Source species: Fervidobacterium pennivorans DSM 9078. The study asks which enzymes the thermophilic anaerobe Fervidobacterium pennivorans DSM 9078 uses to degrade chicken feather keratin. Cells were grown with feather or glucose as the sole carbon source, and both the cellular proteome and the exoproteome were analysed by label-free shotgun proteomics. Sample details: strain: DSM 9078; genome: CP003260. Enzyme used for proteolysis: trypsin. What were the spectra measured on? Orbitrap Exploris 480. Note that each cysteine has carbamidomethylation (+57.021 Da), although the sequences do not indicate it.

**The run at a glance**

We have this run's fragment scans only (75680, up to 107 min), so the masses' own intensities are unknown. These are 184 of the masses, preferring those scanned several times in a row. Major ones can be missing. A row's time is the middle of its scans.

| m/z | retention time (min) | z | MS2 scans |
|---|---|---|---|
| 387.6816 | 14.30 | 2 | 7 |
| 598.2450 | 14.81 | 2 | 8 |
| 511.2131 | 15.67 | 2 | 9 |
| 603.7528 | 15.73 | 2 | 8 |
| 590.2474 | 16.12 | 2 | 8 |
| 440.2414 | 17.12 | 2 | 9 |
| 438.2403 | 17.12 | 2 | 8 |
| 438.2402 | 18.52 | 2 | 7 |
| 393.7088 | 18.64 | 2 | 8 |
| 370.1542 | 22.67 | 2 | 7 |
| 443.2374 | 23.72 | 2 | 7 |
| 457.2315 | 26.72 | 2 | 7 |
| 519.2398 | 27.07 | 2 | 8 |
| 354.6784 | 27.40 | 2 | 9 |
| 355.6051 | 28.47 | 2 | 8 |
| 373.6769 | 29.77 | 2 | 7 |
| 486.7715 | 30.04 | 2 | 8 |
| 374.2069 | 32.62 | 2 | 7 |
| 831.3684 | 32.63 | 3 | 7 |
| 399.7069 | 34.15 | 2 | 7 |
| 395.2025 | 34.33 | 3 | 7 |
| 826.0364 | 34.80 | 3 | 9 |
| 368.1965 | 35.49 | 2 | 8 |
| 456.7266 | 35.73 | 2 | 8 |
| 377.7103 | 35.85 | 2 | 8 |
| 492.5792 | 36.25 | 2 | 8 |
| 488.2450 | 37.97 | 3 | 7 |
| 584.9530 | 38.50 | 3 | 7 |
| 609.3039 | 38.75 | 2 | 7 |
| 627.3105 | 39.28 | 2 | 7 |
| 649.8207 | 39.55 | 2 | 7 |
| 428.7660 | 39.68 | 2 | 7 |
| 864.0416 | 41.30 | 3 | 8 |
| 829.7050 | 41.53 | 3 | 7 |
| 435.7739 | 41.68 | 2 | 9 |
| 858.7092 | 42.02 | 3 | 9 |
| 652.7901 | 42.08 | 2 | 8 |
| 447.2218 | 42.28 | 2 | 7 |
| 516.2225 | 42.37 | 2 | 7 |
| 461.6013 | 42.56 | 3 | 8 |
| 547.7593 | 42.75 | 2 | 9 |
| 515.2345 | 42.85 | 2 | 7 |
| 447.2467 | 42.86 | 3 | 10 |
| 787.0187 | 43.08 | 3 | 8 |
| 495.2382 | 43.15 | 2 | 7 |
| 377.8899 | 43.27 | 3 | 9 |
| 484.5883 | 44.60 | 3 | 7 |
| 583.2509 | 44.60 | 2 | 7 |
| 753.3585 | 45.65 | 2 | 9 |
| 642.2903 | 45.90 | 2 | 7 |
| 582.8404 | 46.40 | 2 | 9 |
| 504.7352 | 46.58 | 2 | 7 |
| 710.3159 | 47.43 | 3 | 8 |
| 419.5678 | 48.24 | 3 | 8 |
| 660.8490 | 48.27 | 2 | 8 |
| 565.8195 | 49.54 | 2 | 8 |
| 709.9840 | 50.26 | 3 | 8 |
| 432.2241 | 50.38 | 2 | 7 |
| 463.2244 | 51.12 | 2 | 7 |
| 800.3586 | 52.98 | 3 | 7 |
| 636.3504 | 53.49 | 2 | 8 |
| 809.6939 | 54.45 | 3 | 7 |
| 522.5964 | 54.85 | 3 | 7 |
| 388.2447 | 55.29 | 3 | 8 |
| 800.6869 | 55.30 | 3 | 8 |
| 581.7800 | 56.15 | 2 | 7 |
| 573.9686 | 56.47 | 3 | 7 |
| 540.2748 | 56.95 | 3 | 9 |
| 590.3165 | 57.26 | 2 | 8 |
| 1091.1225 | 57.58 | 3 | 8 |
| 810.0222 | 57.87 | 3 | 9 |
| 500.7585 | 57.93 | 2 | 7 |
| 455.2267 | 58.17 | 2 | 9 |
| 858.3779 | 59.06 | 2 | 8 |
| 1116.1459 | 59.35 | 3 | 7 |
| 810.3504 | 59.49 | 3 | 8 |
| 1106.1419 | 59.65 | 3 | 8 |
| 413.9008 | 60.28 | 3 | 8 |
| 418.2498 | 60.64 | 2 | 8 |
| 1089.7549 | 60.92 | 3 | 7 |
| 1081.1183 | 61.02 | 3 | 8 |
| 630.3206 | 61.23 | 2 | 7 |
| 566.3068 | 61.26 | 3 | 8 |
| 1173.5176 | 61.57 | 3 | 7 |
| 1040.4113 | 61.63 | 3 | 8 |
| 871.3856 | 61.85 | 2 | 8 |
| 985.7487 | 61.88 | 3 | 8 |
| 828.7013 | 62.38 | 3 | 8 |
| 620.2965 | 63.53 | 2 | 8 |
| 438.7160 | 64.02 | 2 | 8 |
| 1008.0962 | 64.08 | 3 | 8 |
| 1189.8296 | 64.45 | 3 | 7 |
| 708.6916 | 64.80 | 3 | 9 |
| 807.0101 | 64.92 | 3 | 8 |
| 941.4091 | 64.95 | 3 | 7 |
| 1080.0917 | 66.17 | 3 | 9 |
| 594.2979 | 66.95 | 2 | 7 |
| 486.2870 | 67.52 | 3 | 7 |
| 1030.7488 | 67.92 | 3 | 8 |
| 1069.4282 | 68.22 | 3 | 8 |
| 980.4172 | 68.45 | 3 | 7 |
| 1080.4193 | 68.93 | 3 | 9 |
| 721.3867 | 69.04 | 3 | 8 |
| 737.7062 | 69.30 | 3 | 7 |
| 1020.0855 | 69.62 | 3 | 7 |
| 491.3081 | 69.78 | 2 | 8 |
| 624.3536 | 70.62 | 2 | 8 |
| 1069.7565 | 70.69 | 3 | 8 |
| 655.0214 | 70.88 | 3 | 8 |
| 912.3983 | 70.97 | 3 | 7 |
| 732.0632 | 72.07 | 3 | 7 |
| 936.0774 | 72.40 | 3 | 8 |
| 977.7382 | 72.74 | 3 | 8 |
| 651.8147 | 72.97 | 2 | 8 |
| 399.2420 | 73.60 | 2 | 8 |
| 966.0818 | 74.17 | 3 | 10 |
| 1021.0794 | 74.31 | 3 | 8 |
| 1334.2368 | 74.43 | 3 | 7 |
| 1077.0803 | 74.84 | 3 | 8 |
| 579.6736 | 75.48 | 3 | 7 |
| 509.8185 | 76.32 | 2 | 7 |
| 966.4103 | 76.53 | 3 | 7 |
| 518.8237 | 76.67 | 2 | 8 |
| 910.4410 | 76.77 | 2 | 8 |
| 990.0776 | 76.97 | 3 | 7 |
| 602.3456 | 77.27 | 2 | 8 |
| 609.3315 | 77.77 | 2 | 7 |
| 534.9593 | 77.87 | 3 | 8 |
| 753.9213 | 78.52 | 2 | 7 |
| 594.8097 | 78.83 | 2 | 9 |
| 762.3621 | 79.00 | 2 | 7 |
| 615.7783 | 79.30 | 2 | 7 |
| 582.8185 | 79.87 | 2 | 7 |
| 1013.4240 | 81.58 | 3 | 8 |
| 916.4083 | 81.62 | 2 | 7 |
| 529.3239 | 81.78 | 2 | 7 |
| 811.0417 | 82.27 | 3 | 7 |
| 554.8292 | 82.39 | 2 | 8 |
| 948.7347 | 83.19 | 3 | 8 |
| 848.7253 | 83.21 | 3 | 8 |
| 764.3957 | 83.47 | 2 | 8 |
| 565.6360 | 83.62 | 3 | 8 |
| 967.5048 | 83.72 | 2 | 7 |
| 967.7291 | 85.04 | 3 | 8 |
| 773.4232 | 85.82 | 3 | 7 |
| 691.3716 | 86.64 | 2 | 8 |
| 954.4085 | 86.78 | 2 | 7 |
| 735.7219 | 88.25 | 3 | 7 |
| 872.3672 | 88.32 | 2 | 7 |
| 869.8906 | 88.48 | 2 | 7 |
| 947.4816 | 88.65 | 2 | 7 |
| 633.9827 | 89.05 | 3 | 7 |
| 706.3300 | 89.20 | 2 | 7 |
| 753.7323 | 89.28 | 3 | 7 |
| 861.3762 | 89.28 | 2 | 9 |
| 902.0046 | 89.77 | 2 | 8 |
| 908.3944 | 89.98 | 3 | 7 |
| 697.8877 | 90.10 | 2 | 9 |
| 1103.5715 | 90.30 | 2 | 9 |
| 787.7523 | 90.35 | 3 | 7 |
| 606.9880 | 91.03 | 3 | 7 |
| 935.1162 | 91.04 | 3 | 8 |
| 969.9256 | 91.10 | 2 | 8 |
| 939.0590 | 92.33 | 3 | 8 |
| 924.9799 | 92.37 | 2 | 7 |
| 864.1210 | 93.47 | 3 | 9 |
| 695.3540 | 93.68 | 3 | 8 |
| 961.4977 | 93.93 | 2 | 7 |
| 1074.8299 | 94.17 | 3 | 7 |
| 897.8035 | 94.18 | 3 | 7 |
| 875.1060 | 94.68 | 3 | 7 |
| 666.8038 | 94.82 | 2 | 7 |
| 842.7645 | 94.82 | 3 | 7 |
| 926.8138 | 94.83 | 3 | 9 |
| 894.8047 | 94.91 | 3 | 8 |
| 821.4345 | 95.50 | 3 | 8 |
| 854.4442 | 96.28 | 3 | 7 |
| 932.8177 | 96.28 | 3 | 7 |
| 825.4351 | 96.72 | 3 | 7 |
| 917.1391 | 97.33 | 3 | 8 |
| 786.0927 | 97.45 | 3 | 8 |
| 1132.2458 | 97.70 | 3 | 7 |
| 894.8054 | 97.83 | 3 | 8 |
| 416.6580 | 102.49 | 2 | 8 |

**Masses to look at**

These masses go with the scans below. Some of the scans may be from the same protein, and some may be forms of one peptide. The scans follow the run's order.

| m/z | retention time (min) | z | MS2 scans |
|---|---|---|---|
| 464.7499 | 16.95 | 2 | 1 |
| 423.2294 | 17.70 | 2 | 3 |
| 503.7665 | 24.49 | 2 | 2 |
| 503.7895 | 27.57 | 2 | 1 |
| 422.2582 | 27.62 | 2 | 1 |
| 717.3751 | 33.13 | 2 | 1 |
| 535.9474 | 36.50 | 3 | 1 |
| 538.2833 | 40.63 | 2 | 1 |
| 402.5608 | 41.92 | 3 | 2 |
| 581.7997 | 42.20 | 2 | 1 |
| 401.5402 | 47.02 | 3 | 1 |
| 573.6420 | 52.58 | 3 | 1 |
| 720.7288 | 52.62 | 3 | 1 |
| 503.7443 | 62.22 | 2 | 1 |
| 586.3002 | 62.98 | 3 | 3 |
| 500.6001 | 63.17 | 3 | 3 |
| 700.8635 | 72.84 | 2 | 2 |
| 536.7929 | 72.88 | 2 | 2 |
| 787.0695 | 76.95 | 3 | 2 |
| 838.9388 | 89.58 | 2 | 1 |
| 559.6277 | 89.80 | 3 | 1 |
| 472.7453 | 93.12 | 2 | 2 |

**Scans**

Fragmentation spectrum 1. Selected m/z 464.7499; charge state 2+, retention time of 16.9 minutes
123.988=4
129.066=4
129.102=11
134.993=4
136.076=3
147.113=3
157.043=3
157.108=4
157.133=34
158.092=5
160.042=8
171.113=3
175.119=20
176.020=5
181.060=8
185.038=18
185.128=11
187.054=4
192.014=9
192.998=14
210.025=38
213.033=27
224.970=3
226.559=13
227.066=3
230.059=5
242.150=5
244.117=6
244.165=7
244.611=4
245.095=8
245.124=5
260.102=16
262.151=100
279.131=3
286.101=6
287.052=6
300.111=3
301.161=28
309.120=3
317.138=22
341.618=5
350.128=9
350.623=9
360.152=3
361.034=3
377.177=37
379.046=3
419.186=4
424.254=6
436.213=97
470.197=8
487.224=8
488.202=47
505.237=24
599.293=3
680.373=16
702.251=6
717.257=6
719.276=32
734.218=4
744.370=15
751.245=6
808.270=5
Annotation: 129.10 = y1-H2O, 147.11 = y1, 157.13 = a2, 185.13 = b2, 242.15 = b3, 244.17 = y2, 424.25 = y4-CH4SO, 680.37 = y7-CH4SO, 744.37 = y7
Best match: ALGAQPM(+15.99)PK (doubtful)

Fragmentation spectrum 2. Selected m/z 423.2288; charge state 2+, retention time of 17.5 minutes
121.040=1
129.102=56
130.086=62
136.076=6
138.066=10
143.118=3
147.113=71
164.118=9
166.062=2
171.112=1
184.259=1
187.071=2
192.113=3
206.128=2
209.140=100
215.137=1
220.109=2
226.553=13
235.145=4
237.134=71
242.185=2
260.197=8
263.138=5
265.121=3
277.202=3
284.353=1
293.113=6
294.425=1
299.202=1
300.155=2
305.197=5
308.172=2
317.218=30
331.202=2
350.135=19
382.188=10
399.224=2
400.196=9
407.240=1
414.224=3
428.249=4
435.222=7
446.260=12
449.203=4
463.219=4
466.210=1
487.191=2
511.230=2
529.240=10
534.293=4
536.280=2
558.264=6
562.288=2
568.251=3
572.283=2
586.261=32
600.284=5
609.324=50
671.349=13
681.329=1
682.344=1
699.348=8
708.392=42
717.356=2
Annotation: 129.10 = y1-H2O, 130.09 = y1-NH3, 136.08 = immonium Y, 143.12 = internal-GL-CO, 147.11 = y1, 171.11 = internal-GL, 187.07 = internal-EG, 209.14 = a2, 235.15 = internal-VY-CO, 237.13 = b2, 242.19 = y2-H2O, 260.20 = y2, 263.14 = internal-VY, 265.12 = b4^2, 293.11 = internal-YE, 300.16 = internal-EGL, 317.22 = y3, 350.14 = internal-YEG, 382.19 = b3-H2O, 400.20 = b3, 414.22 = prec-H2O^2, 428.25 = y4-H2O, 446.26 = y4, 449.20 = internal-VYEG, 463.22 = internal-YEGL, 511.23 = b4-H2O, 529.24 = b4, 558.26 = a5, 568.25 = b5-H2O, 586.26 = b5, 609.32 = y5, 671.35 = a6, 681.33 = b6-H2O, 699.35 = b6, 708.39 = y6
Best match: HVYEGLK (confident)

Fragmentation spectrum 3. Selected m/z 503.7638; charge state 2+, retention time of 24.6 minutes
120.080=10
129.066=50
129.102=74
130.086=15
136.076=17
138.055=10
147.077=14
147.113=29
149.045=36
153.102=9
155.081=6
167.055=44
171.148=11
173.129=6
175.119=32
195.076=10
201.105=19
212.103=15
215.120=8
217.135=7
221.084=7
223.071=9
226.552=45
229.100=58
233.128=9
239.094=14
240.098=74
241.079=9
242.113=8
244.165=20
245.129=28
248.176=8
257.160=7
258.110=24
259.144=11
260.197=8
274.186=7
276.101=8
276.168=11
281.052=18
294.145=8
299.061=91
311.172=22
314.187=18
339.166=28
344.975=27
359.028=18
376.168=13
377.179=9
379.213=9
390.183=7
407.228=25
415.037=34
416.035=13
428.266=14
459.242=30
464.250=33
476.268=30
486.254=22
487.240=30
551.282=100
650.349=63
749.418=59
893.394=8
Annotation: 129.10 = y1-H2O, 130.09 = y1-NH3, 136.08 = immonium Y, 147.11 = y1, 240.10 = b2-H2O, 241.08 = b2-NH3, 242.11 = internal-SGP, 258.11 = b2, 339.17 = b3-H2O, 407.23 = y3, 464.25 = y4, 551.28 = y5, 650.35 = y6, 749.42 = y7
Best match: EQVVSGPYK (confident)

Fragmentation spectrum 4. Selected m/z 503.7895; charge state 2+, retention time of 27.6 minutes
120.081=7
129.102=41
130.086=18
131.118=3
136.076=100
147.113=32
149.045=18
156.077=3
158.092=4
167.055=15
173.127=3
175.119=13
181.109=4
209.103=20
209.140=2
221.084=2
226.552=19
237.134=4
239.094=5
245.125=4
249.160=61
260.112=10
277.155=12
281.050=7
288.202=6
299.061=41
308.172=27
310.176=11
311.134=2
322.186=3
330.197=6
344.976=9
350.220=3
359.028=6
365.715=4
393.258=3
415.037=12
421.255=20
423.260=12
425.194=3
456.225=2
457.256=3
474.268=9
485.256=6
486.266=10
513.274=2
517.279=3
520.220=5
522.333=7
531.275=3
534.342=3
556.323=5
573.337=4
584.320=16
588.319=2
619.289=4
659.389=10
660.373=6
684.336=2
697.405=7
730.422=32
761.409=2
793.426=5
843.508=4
Annotation: 129.10 = y1-H2O, 130.09 = y1-NH3, 136.08 = immonium Y, 147.11 = y1, 181.11 = internal-AH-CO, 209.10 = internal-AH, 209.14 = internal-HV-CO, 237.13 = internal-HV, 249.16 = a2, 277.16 = b2, 308.17 = internal-AHV, 310.18 = y2, 322.19 = internal-IAH, 330.20 = y5^2, 350.22 = internal-HVI, 365.72 = y6^2, 421.26 = internal-IAHV, 423.26 = y3, 457.26 = a4, 485.26 = b4, 522.33 = y4, 556.32 = a5, 584.32 = b5, 659.39 = y5, 697.41 = b6, 730.42 = y6, 843.51 = y7
Best match: YIAHVIYK (confident)

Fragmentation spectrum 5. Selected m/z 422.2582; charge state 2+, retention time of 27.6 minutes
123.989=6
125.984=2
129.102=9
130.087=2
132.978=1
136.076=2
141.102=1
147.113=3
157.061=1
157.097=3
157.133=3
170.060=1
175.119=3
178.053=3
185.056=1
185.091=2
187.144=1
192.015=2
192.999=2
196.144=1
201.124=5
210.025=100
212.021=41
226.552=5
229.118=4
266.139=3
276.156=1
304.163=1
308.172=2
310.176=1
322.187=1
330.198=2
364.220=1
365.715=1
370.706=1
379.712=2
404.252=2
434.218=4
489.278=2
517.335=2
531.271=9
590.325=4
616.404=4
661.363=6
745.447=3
Compared with scan 4, the neutral mass is about 163.06 Da lighter. Shared peaks include scan 4's y1, y2, y5^2 and y6^2. Shifted by that mass: that scan's b4 to 322.19 (b3 here).
Annotation: 129.10 = y1-H2O, 130.09 = y1-NH3, 136.08 = immonium Y, 147.11 = y1, 157.13 = a2, 310.18 = y2, 322.19 = b3, 330.20 = y5^2, 365.72 = y6^2
Best match: IAHVIYK (leaning)

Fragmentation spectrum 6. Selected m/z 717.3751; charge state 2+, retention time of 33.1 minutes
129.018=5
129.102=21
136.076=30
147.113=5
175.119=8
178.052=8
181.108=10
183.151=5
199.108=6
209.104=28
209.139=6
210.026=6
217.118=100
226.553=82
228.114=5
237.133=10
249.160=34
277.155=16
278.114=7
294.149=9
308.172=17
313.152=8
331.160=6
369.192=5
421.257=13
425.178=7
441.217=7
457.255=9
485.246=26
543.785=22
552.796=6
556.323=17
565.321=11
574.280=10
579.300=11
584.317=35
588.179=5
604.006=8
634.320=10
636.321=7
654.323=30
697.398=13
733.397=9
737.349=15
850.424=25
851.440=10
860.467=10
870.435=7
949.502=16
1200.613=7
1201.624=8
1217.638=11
Relative to scan 4, this peptide measures about 427.17 Da heavier. The peaks in common include scan 4's b2, b4, b5 and b6. Moved by the same mass, divided by the ion's charge: scan 4's y1 to 574.28 (y5 here), y2 to 737.35 (y6 here), y3 to 850.42 (y7 here), y4 to 949.50 (y8 here), y5^2 to 543.79 (y9^2 here).
Annotation: 136.08 = immonium Y, 181.11 = internal-AH-CO, 199.11 = y2-H2O, 209.10 = internal-AH, 209.14 = internal-HV-CO, 217.12 = y2, 237.13 = internal-HV, 249.16 = a2, 277.16 = b2, 308.17 = internal-AHV, 313.15 = y3-H2O, 331.16 = y3, 421.26 = internal-IAHV, 457.26 = a4, 485.25 = b4, 543.79 = y9^2, 556.32 = a5, 574.28 = y5, 579.30 = y10^2, 584.32 = b5, 697.40 = b6, 737.35 = y6, 850.42 = y7, 860.47 = b7, 949.50 = y8, 1200.61 = b10-NH3, 1201.62 = b10-NH3 isotope, 1217.64 = b10
Best match: YIAHVIYKDNPT (confident)

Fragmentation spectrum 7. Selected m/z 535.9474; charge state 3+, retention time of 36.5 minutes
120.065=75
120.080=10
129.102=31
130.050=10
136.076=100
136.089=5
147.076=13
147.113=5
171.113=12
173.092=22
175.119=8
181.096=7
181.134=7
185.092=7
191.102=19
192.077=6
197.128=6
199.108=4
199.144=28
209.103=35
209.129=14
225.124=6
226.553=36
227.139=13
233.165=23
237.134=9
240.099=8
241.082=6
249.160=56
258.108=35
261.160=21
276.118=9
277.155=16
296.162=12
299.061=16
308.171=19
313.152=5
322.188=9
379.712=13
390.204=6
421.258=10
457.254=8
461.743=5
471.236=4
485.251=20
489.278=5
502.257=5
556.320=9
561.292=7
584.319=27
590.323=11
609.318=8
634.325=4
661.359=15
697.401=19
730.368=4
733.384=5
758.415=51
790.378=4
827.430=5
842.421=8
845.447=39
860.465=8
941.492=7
Compared with scan 6, this peptide measures about 172.08 Da heavier. Recurring here: scan 6's b2, b4, b5, b6 and b7.
Annotation: 120.07 = y1, 136.08 = immonium Y, 173.09 = y2-H2O, 191.10 = y2, 249.16 = a2, 277.16 = b2, 308.17 = internal-AHV, 313.15 = internal-NPT, 322.19 = internal-IAH, 421.26 = internal-IAHV, 457.25 = a4, 485.25 = b4, 556.32 = a5, 561.29 = y10^2, 584.32 = b5, 609.32 = b10^2, 697.40 = b6, 860.47 = b7
Best match: YIAHVIYKDNPTAT (confident)

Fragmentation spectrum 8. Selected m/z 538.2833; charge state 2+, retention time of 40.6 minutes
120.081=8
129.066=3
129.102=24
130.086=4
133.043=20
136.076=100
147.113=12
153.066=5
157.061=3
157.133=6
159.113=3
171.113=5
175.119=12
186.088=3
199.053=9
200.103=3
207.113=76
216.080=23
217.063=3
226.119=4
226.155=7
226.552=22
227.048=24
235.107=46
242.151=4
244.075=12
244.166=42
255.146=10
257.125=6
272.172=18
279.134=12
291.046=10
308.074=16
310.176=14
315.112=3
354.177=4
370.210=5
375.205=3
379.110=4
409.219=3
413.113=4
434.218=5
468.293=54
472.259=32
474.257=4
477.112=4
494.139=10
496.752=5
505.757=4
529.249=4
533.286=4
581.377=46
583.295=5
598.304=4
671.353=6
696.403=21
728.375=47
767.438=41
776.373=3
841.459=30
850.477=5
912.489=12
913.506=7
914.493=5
Annotation: 129.07 = internal-GA, 129.10 = y1-H2O, 130.09 = y1-NH3, 136.08 = immonium Y, 147.11 = y1, 171.11 = internal-LG, 200.10 = internal-AQ, 207.11 = a2, 226.12 = internal-QP, 226.16 = y2-H2O, 235.11 = b2, 242.15 = internal-ALG, 244.17 = y2, 257.13 = internal-GAQ, 354.18 = internal-GAQP, 370.21 = internal-LGAQ, 375.21 = y3, 472.26 = y4, 583.30 = y5-NH3, 671.35 = y6, 728.38 = y7, 841.46 = y8, 912.49 = y9
Best match: YALGAQPMPK (confident)

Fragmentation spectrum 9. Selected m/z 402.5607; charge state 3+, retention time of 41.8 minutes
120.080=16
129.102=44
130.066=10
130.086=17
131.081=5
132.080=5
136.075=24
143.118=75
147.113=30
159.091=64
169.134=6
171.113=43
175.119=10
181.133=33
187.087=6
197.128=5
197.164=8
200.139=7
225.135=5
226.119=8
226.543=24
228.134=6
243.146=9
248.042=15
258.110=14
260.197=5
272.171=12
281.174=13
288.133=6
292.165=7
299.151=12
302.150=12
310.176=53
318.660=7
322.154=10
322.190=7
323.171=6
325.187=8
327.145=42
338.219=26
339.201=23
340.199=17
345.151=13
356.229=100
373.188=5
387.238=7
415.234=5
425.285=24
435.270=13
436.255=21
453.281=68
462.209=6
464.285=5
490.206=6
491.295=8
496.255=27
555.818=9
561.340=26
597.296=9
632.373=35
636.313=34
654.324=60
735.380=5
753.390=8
Annotation: 129.10 = y1-H2O, 130.09 = y1-NH3, 136.08 = immonium Y, 147.11 = y1, 159.09 = immonium W, 169.13 = internal-PV-CO, 197.13 = internal-PV, 200.14 = internal-NL-CO, 225.14 = b2-H2O, 226.12 = b2-NH3, 228.13 = internal-NL, 243.15 = b2, 288.13 = internal-TW, 292.17 = y2-H2O, 299.15 = y4^2, 310.18 = y2, 318.66 = y5-H2O^2, 325.19 = internal-NLP, 338.22 = b3-H2O, 339.20 = b3-NH3, 356.23 = b3, 425.29 = a4, 435.27 = b4-H2O, 436.26 = b4-NH3, 453.28 = b4, 496.26 = y3, 597.30 = y4, 636.31 = y5-H2O, 654.32 = y5, 735.38 = y6-H2O, 753.39 = y6
Best match: KNLPVGTWYK (confident)

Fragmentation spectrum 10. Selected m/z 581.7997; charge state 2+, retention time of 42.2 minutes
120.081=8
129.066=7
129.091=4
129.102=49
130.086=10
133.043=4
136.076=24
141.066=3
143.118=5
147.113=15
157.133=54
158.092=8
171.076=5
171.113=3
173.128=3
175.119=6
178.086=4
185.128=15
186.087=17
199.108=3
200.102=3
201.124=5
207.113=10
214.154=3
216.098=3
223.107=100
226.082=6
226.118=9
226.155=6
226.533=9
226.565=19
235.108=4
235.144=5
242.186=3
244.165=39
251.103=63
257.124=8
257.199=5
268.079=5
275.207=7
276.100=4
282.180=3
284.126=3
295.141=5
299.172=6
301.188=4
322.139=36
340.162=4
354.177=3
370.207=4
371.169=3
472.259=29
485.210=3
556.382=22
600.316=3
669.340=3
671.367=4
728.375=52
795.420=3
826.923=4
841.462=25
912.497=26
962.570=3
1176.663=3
Compared with scan 8, this peptide measures about 87.03 Da heavier. The peaks in common include scan 8's y1, y2, y4, y7, y8 and y9. Shifted by that mass: scan 8's b2 to 322.14 (b3 here).
Annotation: 129.07 = internal-GA, 129.10 = y1-H2O, 130.09 = y1-NH3, 136.08 = immonium Y, 143.12 = internal-LG-CO, 147.11 = y1, 157.13 = internal-AL-CO, 171.11 = internal-LG, 185.13 = internal-AL, 200.10 = internal-AQ, 207.11 = internal-YA-CO, 223.11 = a2, 226.12 = internal-QP, 226.16 = y2-H2O, 235.11 = internal-YA, 244.17 = y2, 251.10 = b2, 257.12 = internal-GAQ, 322.14 = b3, 354.18 = internal-GAQP, 370.21 = internal-LGAQ, 472.26 = y4, 600.32 = y5, 728.38 = y7, 841.46 = y8, 912.50 = y9
Best match: SYALGAQPMPK (confident)

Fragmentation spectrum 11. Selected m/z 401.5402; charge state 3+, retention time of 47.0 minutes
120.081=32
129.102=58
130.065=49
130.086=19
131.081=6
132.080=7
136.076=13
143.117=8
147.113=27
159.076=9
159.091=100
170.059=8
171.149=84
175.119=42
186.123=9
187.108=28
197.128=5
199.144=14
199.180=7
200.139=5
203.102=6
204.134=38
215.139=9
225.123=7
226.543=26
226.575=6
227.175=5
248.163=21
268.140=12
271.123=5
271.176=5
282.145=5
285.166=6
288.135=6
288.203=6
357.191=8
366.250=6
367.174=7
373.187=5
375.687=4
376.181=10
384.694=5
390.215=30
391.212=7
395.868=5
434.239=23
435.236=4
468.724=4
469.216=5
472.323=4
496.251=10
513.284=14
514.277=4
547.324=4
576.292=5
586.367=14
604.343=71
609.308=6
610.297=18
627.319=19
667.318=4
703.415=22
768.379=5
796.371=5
Annotation: 129.10 = y1-H2O, 130.09 = y1-NH3, 147.11 = y1, 159.09 = immonium W, 186.12 = y2-H2O, 187.11 = y2-NH3, 204.13 = y2, 268.14 = b2-NH3, 285.17 = b2, 373.19 = y3-NH3, 390.22 = y3, 395.87 = prec-NH3^3, 496.25 = b4-NH3, 513.28 = b4, 576.29 = y4, 609.31 = b5-H2O, 610.30 = b5-NH3, 627.32 = b5, 796.37 = b6-NH3
Best match: QRIDNWWGK (confident)

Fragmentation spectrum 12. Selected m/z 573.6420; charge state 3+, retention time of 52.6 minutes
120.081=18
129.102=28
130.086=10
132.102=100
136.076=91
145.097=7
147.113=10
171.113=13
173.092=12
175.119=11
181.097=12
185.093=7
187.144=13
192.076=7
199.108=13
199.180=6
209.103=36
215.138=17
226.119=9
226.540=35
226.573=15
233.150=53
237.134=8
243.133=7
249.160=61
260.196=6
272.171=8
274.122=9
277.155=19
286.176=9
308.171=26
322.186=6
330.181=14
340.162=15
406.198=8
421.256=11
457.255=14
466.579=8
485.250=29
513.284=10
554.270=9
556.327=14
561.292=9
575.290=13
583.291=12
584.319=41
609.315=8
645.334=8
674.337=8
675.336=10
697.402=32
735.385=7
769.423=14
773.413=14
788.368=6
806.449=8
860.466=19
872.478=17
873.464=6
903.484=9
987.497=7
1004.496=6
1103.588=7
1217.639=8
Relative to scan 7, this peptide measures about 113.08 Da heavier. Shared peaks include that scan's b2, b4, b5, b6, b7 and b10^2. Moved by the same mass: scan 7's y1 to 233.15 (y2 here).
Annotation: 132.10 = y1, 136.08 = immonium Y, 145.10 = internal-TA-CO, 171.11 = internal-PT-CO, 173.09 = internal-TA, 181.10 = internal-PT-H2O, 199.11 = internal-PT, 209.10 = internal-AH, 215.14 = y2-H2O, 233.15 = y2, 237.13 = internal-HV, 249.16 = a2, 277.16 = b2, 286.18 = y3-H2O, 308.17 = internal-AHV, 322.19 = internal-IAH, 330.18 = b3-H2O, 421.26 = internal-IAHV, 457.26 = a4, 485.25 = b4, 513.28 = internal-HVIY, 556.33 = a5, 584.32 = b5, 609.32 = b10^2, 697.40 = b6, 769.42 = y14-H2O^2, 860.47 = b7, 1004.50 = y9-H2O, 1103.59 = b9, 1217.64 = b10
Best match: YIAHVIYKDNPTATL (confident)

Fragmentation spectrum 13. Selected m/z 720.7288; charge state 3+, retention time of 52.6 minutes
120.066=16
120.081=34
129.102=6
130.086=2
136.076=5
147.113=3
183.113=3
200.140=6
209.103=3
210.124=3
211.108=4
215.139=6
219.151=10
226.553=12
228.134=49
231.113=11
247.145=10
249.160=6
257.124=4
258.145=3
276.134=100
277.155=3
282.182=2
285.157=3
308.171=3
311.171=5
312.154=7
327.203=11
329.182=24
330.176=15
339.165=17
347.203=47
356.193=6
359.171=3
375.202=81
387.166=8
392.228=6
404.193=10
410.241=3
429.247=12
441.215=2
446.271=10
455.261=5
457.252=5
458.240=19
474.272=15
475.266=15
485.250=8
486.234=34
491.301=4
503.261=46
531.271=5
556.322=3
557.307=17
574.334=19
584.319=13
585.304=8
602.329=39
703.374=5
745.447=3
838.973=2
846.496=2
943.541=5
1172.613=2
Against scan 12, the neutral mass is about 441.26 Da heavier. Recurring here: scan 12's b2, b4 and b5.
Annotation: 129.10 = y1-H2O, 130.09 = y1-NH3, 136.08 = immonium Y, 147.11 = y1, 249.16 = a2, 258.15 = y2-H2O, 277.16 = b2, 457.25 = a4, 485.25 = b4, 556.32 = a5, 584.32 = b5, 745.45 = y7, 846.50 = y8, 943.54 = y9, 1172.61 = y11
Best match: YIAHVIYKDNPTATLAIEK (fairly confident)

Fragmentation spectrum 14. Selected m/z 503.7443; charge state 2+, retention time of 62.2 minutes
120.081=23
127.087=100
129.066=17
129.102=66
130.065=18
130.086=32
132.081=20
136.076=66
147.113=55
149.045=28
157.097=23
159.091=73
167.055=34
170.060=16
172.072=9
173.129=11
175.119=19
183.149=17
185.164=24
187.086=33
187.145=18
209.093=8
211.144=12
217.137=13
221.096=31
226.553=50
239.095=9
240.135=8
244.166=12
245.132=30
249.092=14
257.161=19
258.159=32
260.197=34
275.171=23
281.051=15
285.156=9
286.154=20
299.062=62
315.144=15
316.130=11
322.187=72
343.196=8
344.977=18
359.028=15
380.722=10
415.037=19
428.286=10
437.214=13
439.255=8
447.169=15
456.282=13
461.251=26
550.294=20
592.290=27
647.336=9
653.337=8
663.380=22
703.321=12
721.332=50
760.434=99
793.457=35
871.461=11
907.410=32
Annotation: 129.10 = y1-H2O, 130.09 = y1-NH3, 147.11 = y1, 159.09 = immonium W, 257.16 = y2-H2O, 258.16 = a2, 275.17 = y2, 286.15 = b2, 447.17 = internal-WEM, 461.25 = y3, 592.29 = y4, 703.32 = y5-H2O, 721.33 = y5, 907.41 = y6
Best match: VWEMWQK (confident)

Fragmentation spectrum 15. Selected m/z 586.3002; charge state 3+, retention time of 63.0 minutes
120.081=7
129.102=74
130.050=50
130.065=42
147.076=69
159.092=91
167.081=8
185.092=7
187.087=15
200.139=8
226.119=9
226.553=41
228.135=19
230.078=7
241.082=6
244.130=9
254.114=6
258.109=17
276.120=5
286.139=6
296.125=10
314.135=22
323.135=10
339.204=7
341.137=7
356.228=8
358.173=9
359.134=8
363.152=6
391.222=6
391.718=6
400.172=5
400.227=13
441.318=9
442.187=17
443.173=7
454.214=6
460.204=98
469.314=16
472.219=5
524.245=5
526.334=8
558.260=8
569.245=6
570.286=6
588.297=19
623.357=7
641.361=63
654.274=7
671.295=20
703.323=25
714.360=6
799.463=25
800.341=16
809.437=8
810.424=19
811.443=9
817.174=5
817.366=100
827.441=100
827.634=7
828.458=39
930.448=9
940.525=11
Annotation: 130.05 = y1-NH3, 147.08 = y1, 159.09 = immonium W, 167.08 = internal-PS-H2O, 185.09 = internal-PS, 200.14 = internal-IN-CO, 228.14 = internal-IN, 230.08 = internal-ND, 244.13 = internal-DK, 258.11 = y2-H2O, 276.12 = y2, 286.14 = y5-NH3^2, 296.13 = internal-PSE-H2O, 314.14 = internal-PSE, 339.20 = b3-NH3, 356.23 = b3, 358.17 = internal-NDK, 359.13 = internal-GDW, 363.15 = y3, 441.32 = a4, 443.17 = y4-NH3, 460.20 = y4, 469.31 = b4, 472.22 = internal-IGDW, 526.33 = b5, 570.29 = y5-H2O, 588.30 = y5, 623.36 = b6-H2O, 641.36 = b6, 703.32 = y6, 800.34 = y7-NH3, 809.44 = b7-H2O, 817.37 = y7, 827.44 = b7, 930.45 = y8, 940.53 = b8
Best match: KINIGDWINDKPSEQ (confident)

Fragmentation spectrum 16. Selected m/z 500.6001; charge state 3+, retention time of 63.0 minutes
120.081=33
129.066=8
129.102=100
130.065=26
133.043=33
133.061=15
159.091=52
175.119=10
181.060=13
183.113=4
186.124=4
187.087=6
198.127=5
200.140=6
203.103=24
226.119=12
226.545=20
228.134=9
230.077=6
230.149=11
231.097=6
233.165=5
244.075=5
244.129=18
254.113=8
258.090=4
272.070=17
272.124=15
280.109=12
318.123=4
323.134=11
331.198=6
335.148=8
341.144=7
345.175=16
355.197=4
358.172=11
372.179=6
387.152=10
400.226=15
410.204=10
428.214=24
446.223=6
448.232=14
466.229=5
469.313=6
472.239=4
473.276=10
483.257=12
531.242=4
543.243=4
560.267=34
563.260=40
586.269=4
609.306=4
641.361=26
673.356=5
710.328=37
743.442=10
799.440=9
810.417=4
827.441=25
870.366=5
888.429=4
Relative to scan 15, the neutral mass is about 257.10 Da lighter. The peaks in common include scan 15's b4, b6 and b7. Moved by the same mass: scan 15's y4 to 203.10 (y2 here), y5 to 331.20 (y3 here), y6 to 446.22 (y4 here), y7 to 560.27 (y5 here), y8 to 673.36 (y6 here).
Annotation: 159.09 = immonium W, 203.10 = y2, 272.12 = y5-NH3^2, 331.20 = y3, 358.17 = internal-NDK, 428.21 = y4-H2O, 446.22 = y4, 469.31 = b4, 543.24 = y5-NH3, 560.27 = y5, 641.36 = b6, 673.36 = y6, 799.44 = a7, 810.42 = b7-NH3, 827.44 = b7
Best match: KINIGDWINDKPS (confident)

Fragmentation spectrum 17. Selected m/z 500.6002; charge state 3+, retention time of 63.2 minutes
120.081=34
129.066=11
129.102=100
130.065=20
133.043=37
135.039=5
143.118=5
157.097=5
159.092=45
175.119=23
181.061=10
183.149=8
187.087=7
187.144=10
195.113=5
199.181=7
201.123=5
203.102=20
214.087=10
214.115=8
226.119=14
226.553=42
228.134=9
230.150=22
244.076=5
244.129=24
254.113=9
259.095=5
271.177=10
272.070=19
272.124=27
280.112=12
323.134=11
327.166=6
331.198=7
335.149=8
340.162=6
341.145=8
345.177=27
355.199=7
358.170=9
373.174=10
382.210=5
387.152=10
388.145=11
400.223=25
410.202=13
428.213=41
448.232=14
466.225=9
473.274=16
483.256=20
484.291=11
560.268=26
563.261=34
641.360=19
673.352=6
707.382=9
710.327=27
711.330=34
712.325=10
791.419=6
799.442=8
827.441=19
Same precursor as scan 16 and at about the same time. Recurring here: that scan's b6, b7, y2, y3, y5 and y6.
Annotation: 157.10 = y3-H2O^2, 159.09 = immonium W, 203.10 = y2, 272.12 = y5-NH3^2, 331.20 = y3, 358.17 = internal-NDK, 428.21 = y4-H2O, 560.27 = y5, 641.36 = b6, 673.35 = y6, 799.44 = a7, 827.44 = b7
Best match: KINIGDWINDKPS (fairly confident)

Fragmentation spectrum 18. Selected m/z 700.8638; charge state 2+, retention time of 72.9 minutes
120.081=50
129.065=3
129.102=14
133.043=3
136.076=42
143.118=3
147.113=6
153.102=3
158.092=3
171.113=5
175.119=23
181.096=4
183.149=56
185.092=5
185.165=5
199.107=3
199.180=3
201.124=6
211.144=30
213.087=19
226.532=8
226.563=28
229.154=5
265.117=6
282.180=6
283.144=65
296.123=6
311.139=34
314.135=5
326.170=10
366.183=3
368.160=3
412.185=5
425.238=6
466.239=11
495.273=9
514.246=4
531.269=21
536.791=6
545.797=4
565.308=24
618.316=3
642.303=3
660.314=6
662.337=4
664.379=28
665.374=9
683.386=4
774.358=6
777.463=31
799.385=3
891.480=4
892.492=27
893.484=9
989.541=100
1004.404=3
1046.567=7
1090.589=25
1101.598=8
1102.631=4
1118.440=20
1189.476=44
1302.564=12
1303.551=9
Annotation: 120.08 = immonium F, 136.08 = immonium Y, 158.09 = y1-NH3, 171.11 = internal-TP-CO, 175.12 = y1, 181.10 = internal-TP-H2O, 185.09 = internal-PD-CO, 199.11 = internal-TP, 213.09 = internal-PD, 265.12 = internal-YT, 283.14 = a2, 296.12 = internal-TPD-H2O, 311.14 = b2, 314.14 = internal-TPD, 326.17 = internal-PDI, 412.19 = b3, 425.24 = internal-PDIV, 466.24 = y3, 495.27 = y8^2, 536.79 = y9-H2O^2, 545.80 = y9^2, 565.31 = y4, 618.32 = y10-H2O^2, 664.38 = y5, 777.46 = y6, 892.49 = y7, 989.54 = y8, 1090.59 = y9
Best match: FYTPDIVVYQR (confident)

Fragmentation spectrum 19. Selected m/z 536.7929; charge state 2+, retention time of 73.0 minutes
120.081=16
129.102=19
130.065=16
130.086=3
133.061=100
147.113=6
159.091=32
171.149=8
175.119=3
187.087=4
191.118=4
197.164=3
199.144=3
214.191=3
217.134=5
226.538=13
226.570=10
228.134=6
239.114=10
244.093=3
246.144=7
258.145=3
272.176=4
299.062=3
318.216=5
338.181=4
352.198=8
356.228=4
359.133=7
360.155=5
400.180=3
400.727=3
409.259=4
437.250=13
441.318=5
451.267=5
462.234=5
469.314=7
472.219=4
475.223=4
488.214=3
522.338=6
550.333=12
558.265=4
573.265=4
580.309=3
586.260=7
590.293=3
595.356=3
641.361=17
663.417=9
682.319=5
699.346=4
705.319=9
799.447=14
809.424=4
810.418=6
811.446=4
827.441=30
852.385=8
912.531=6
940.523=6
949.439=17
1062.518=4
Against scan 16, the neutral mass is about 427.21 Da lighter. The peaks in common include scan 16's b4, b6 and b7. Shifted by that mass: that scan's y5 to 133.06 (y1 here), y6 to 246.14 (y2 here).
Annotation: 133.06 = y1, 159.09 = immonium W, 214.19 = a2, 228.13 = y2-H2O, 246.14 = y2, 356.23 = b3, 359.13 = internal-GDW, 400.18 = internal-NIGD, 441.32 = a4, 469.31 = b4, 472.22 = internal-IGDW, 586.26 = y5-H2O, 641.36 = b6, 699.35 = y6-H2O, 799.45 = a7, 809.42 = b7-H2O, 810.42 = b7-NH3, 827.44 = b7, 912.53 = a8, 940.52 = b8
Best match: KINIGDWIN (confident)

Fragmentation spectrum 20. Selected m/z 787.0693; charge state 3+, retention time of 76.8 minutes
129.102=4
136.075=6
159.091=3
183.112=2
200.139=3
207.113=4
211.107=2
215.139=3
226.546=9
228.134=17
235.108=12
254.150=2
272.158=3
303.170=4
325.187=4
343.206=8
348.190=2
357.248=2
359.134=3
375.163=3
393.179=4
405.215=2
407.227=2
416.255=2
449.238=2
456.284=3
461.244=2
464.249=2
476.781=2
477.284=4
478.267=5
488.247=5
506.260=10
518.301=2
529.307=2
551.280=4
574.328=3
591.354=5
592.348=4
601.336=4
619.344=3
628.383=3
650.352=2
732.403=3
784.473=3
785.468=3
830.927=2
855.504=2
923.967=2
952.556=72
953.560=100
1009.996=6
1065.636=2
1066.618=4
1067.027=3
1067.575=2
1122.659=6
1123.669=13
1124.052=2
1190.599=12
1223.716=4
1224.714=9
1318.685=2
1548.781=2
Relative to scan 3, this peptide measures about 1352.67 Da heavier. Shared peaks include scan 3's y3, y4, y5 and y6.
Annotation: 129.10 = y1-H2O, 136.08 = immonium Y, 159.09 = immonium W, 200.14 = a2, 211.11 = b2-NH3, 228.13 = b2, 407.23 = y3, 464.25 = y4, 551.28 = y5, 650.35 = y6, 830.93 = y15^2, 923.97 = y16^2, 1010.00 = y18^2, 1190.60 = y11, 1318.69 = y12
Best match: INIGDWINDKPSEQVVSGPYK (confident)
Apparently also in the isolation window: YALTGIPAGVVSVPAR, charge 2, m/z 785.95; its peaks: 235.11 = b2, 343.21 = y3, 348.19 = b3, 449.24 = b4, 506.26 = b5, 529.31 = y5, 619.34 = b6, 855.50 = y9, 952.56 = y10, 1065.64 = y11, 1122.66 = y12

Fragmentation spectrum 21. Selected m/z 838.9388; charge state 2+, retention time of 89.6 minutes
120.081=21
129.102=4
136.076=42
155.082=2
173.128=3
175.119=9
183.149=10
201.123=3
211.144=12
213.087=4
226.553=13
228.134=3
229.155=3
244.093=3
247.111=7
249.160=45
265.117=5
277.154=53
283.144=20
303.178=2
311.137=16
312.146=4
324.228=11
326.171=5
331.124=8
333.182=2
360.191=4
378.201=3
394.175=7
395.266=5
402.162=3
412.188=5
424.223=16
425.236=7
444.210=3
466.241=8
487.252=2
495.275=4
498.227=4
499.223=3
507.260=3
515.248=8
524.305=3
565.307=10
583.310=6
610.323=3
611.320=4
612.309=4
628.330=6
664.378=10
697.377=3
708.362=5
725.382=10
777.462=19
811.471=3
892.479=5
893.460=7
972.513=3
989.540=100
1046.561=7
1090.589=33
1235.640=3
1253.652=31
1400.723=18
Compared with scan 18, the neutral mass is about 276.15 Da heavier. Recurring here: scan 18's y1, y3, y4, y5, y6, y8, y8^2 and y9.
Annotation: 120.08 = immonium F, 136.08 = immonium Y, 175.12 = y1, 213.09 = internal-PD, 249.16 = a2, 265.12 = internal-YT, 277.15 = b2, 283.14 = internal-YF-CO, 303.18 = y2, 311.14 = internal-YF, 326.17 = internal-PDI, 394.18 = internal-FYT-H2O, 412.19 = internal-FYT, 424.22 = b3, 425.24 = internal-PDIV, 466.24 = y3, 495.28 = y8^2, 524.31 = internal-PDIVV, 565.31 = y4, 664.38 = y5, 777.46 = y6, 972.51 = y8-NH3, 989.54 = y8, 1090.59 = y9, 1235.64 = y10-H2O, 1253.65 = y10, 1400.72 = y11
Best match: LYFYTPDIVVYQR (confident)

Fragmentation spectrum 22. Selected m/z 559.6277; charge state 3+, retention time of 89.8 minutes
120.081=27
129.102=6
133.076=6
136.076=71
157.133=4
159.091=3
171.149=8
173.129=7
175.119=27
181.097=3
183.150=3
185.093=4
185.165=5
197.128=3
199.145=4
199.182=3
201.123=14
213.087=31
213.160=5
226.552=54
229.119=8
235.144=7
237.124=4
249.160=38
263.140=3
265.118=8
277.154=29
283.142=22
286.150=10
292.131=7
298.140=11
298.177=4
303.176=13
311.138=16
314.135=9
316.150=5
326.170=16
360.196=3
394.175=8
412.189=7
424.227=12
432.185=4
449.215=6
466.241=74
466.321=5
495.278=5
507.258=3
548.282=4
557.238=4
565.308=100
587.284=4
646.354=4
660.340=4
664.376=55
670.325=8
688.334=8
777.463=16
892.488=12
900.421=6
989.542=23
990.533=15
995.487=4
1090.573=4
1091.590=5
The same neutral mass as scan 21, at another charge and at about the same time. Shared peaks include scan 21's y1, y2, y3, y4, y5, y6, y8 and y8^2.
Annotation: 120.08 = immonium F, 136.08 = immonium Y, 171.15 = internal-VV-CO, 175.12 = y1, 185.09 = internal-PD-CO, 185.17 = internal-IV-CO, 199.15 = internal-VV, 201.12 = internal-DI-CO, 213.09 = internal-PD, 213.16 = internal-IV, 229.12 = internal-DI, 235.14 = internal-VY-CO, 237.12 = internal-YT-CO, 249.16 = a2, 263.14 = internal-VY, 265.12 = internal-YT, 277.15 = b2, 283.14 = internal-YF-CO, 286.15 = y2-NH3, 292.13 = internal-YQ, 303.18 = y2, 311.14 = internal-YF, 314.14 = internal-TPD, 326.17 = internal-PDI, 394.18 = internal-FYT-H2O, 412.19 = internal-FYT, 424.23 = b3, 449.22 = y3-NH3, 466.24 = y3, 495.28 = y8^2, 548.28 = y4-NH3, 565.31 = y4, 587.28 = b4, 660.34 = a5, 664.38 = y5, 670.33 = b5-H2O, 688.33 = b5, 777.46 = y6, 892.49 = y7, 900.42 = b7, 989.54 = y8, 995.49 = b8-H2O
Best match: LYFYTPDIVVYQR (confident)

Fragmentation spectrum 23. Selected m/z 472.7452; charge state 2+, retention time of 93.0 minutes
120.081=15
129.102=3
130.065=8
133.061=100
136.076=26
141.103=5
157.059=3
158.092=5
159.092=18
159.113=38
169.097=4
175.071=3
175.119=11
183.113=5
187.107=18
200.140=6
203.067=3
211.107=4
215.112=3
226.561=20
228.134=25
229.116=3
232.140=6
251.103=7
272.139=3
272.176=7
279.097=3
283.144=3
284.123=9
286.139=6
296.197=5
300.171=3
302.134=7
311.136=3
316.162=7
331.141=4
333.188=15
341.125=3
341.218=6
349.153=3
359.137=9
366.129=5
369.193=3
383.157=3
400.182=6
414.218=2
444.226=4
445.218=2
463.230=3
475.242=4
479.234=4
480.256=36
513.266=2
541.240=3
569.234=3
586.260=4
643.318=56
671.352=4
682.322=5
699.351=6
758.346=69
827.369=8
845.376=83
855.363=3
Compared with scan 19, this peptide measures about 128.10 Da lighter. Shared peaks include scan 19's y1. Shifted by that mass: that scan's b3 to 228.13 (b2 here), b4 to 341.22 (b3 here), b6 to 513.27 (b5 here), b7 to 699.35 (b6 here).
Annotation: 133.06 = y1, 159.09 = immonium W, 200.14 = a2, 211.11 = b2-NH3, 228.13 = b2, 229.12 = y2-NH3, 286.14 = internal-IGD, 341.22 = b3, 359.14 = internal-GDW, 400.18 = internal-NIGD, 513.27 = b5, 586.26 = y5-H2O, 671.35 = a6, 682.32 = b6-NH3, 699.35 = b6
Best match: INIGDWIN (fairly confident)

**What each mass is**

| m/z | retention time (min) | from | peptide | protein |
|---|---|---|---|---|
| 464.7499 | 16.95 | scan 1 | ALGAQPM(+15.99)PK (only a guess) | ABC-type dipeptide transport system, periplasmic component (H9UAK6), if the peptide is right |
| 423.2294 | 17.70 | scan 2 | HVYEGLK | ABC-type dipeptide transport system, periplasmic component (H9UAK6) |
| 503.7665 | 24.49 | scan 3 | EQVVSGPYK | ABC-type dipeptide transport system, periplasmic component (H9UAK6) |
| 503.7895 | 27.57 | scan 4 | YIAHVIYK | ABC-type dipeptide transport system, periplasmic component (H9UAK6) |
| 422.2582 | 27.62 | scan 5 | IAHVIYK (uncertain) | ABC-type dipeptide transport system, periplasmic component (H9UAK6), if the peptide is right |
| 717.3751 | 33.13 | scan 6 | YIAHVIYKDNPT | ABC-type dipeptide transport system, periplasmic component (H9UAK6) |
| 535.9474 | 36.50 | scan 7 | YIAHVIYKDNPTAT | ABC-type dipeptide transport system, periplasmic component (H9UAK6) |
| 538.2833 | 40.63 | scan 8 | YALGAQPMPK | ABC-type dipeptide transport system, periplasmic component (H9UAK6) |
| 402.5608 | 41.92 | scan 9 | KNLPVGTWYK | ABC-type dipeptide transport system, periplasmic component (H9UAK6) |
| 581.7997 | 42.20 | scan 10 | SYALGAQPMPK | ABC-type dipeptide transport system, periplasmic component (H9UAK6) |
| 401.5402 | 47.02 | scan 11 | QRIDNWWGK | ABC-type dipeptide transport system, periplasmic component (H9UAK6) |
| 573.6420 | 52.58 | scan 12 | YIAHVIYKDNPTATL | ABC-type dipeptide transport system, periplasmic component (H9UAK6) |
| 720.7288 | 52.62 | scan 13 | YIAHVIYKDNPTATLAIEK | ABC-type dipeptide transport system, periplasmic component (H9UAK6) |
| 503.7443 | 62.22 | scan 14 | VWEMWQK | ABC-type dipeptide transport system, periplasmic component (H9UAK6) |
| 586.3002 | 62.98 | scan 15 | KINIGDWINDKPSEQ | ABC-type dipeptide transport system, periplasmic component (H9UAK6) |
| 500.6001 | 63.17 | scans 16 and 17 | KINIGDWINDKPS | ABC-type dipeptide transport system, periplasmic component (H9UAK6) |
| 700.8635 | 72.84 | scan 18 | FYTPDIVVYQR | ABC-type dipeptide transport system, periplasmic component (H9UAK6) |
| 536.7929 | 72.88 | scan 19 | KINIGDWIN | ABC-type dipeptide transport system, periplasmic component (H9UAK6) |
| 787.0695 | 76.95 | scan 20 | INIGDWINDKPSEQVVSGPYK | ABC-type dipeptide transport system, periplasmic component (H9UAK6) |
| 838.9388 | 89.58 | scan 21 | LYFYTPDIVVYQR | ABC-type dipeptide transport system, periplasmic component (H9UAK6) |
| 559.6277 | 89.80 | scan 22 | LYFYTPDIVVYQR | ABC-type dipeptide transport system, periplasmic component (H9UAK6) |
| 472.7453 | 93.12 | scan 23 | INIGDWIN | ABC-type dipeptide transport system, periplasmic component (H9UAK6) |

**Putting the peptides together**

- Scans 2, 3, 4, 6, 7, 8, 9, 10, 11, 12, 13, 14, 15, 16, 17, 18, 19, 20, 21, 22 and 23: 19 peptides of ABC-type dipeptide transport system, periplasmic component (Ferpe_0409, H9UAK6). These scans cover residues 157-174, 177-218, 228-246 and 259-275 of its 604 residues. Scans 1 and 5 may belong here too.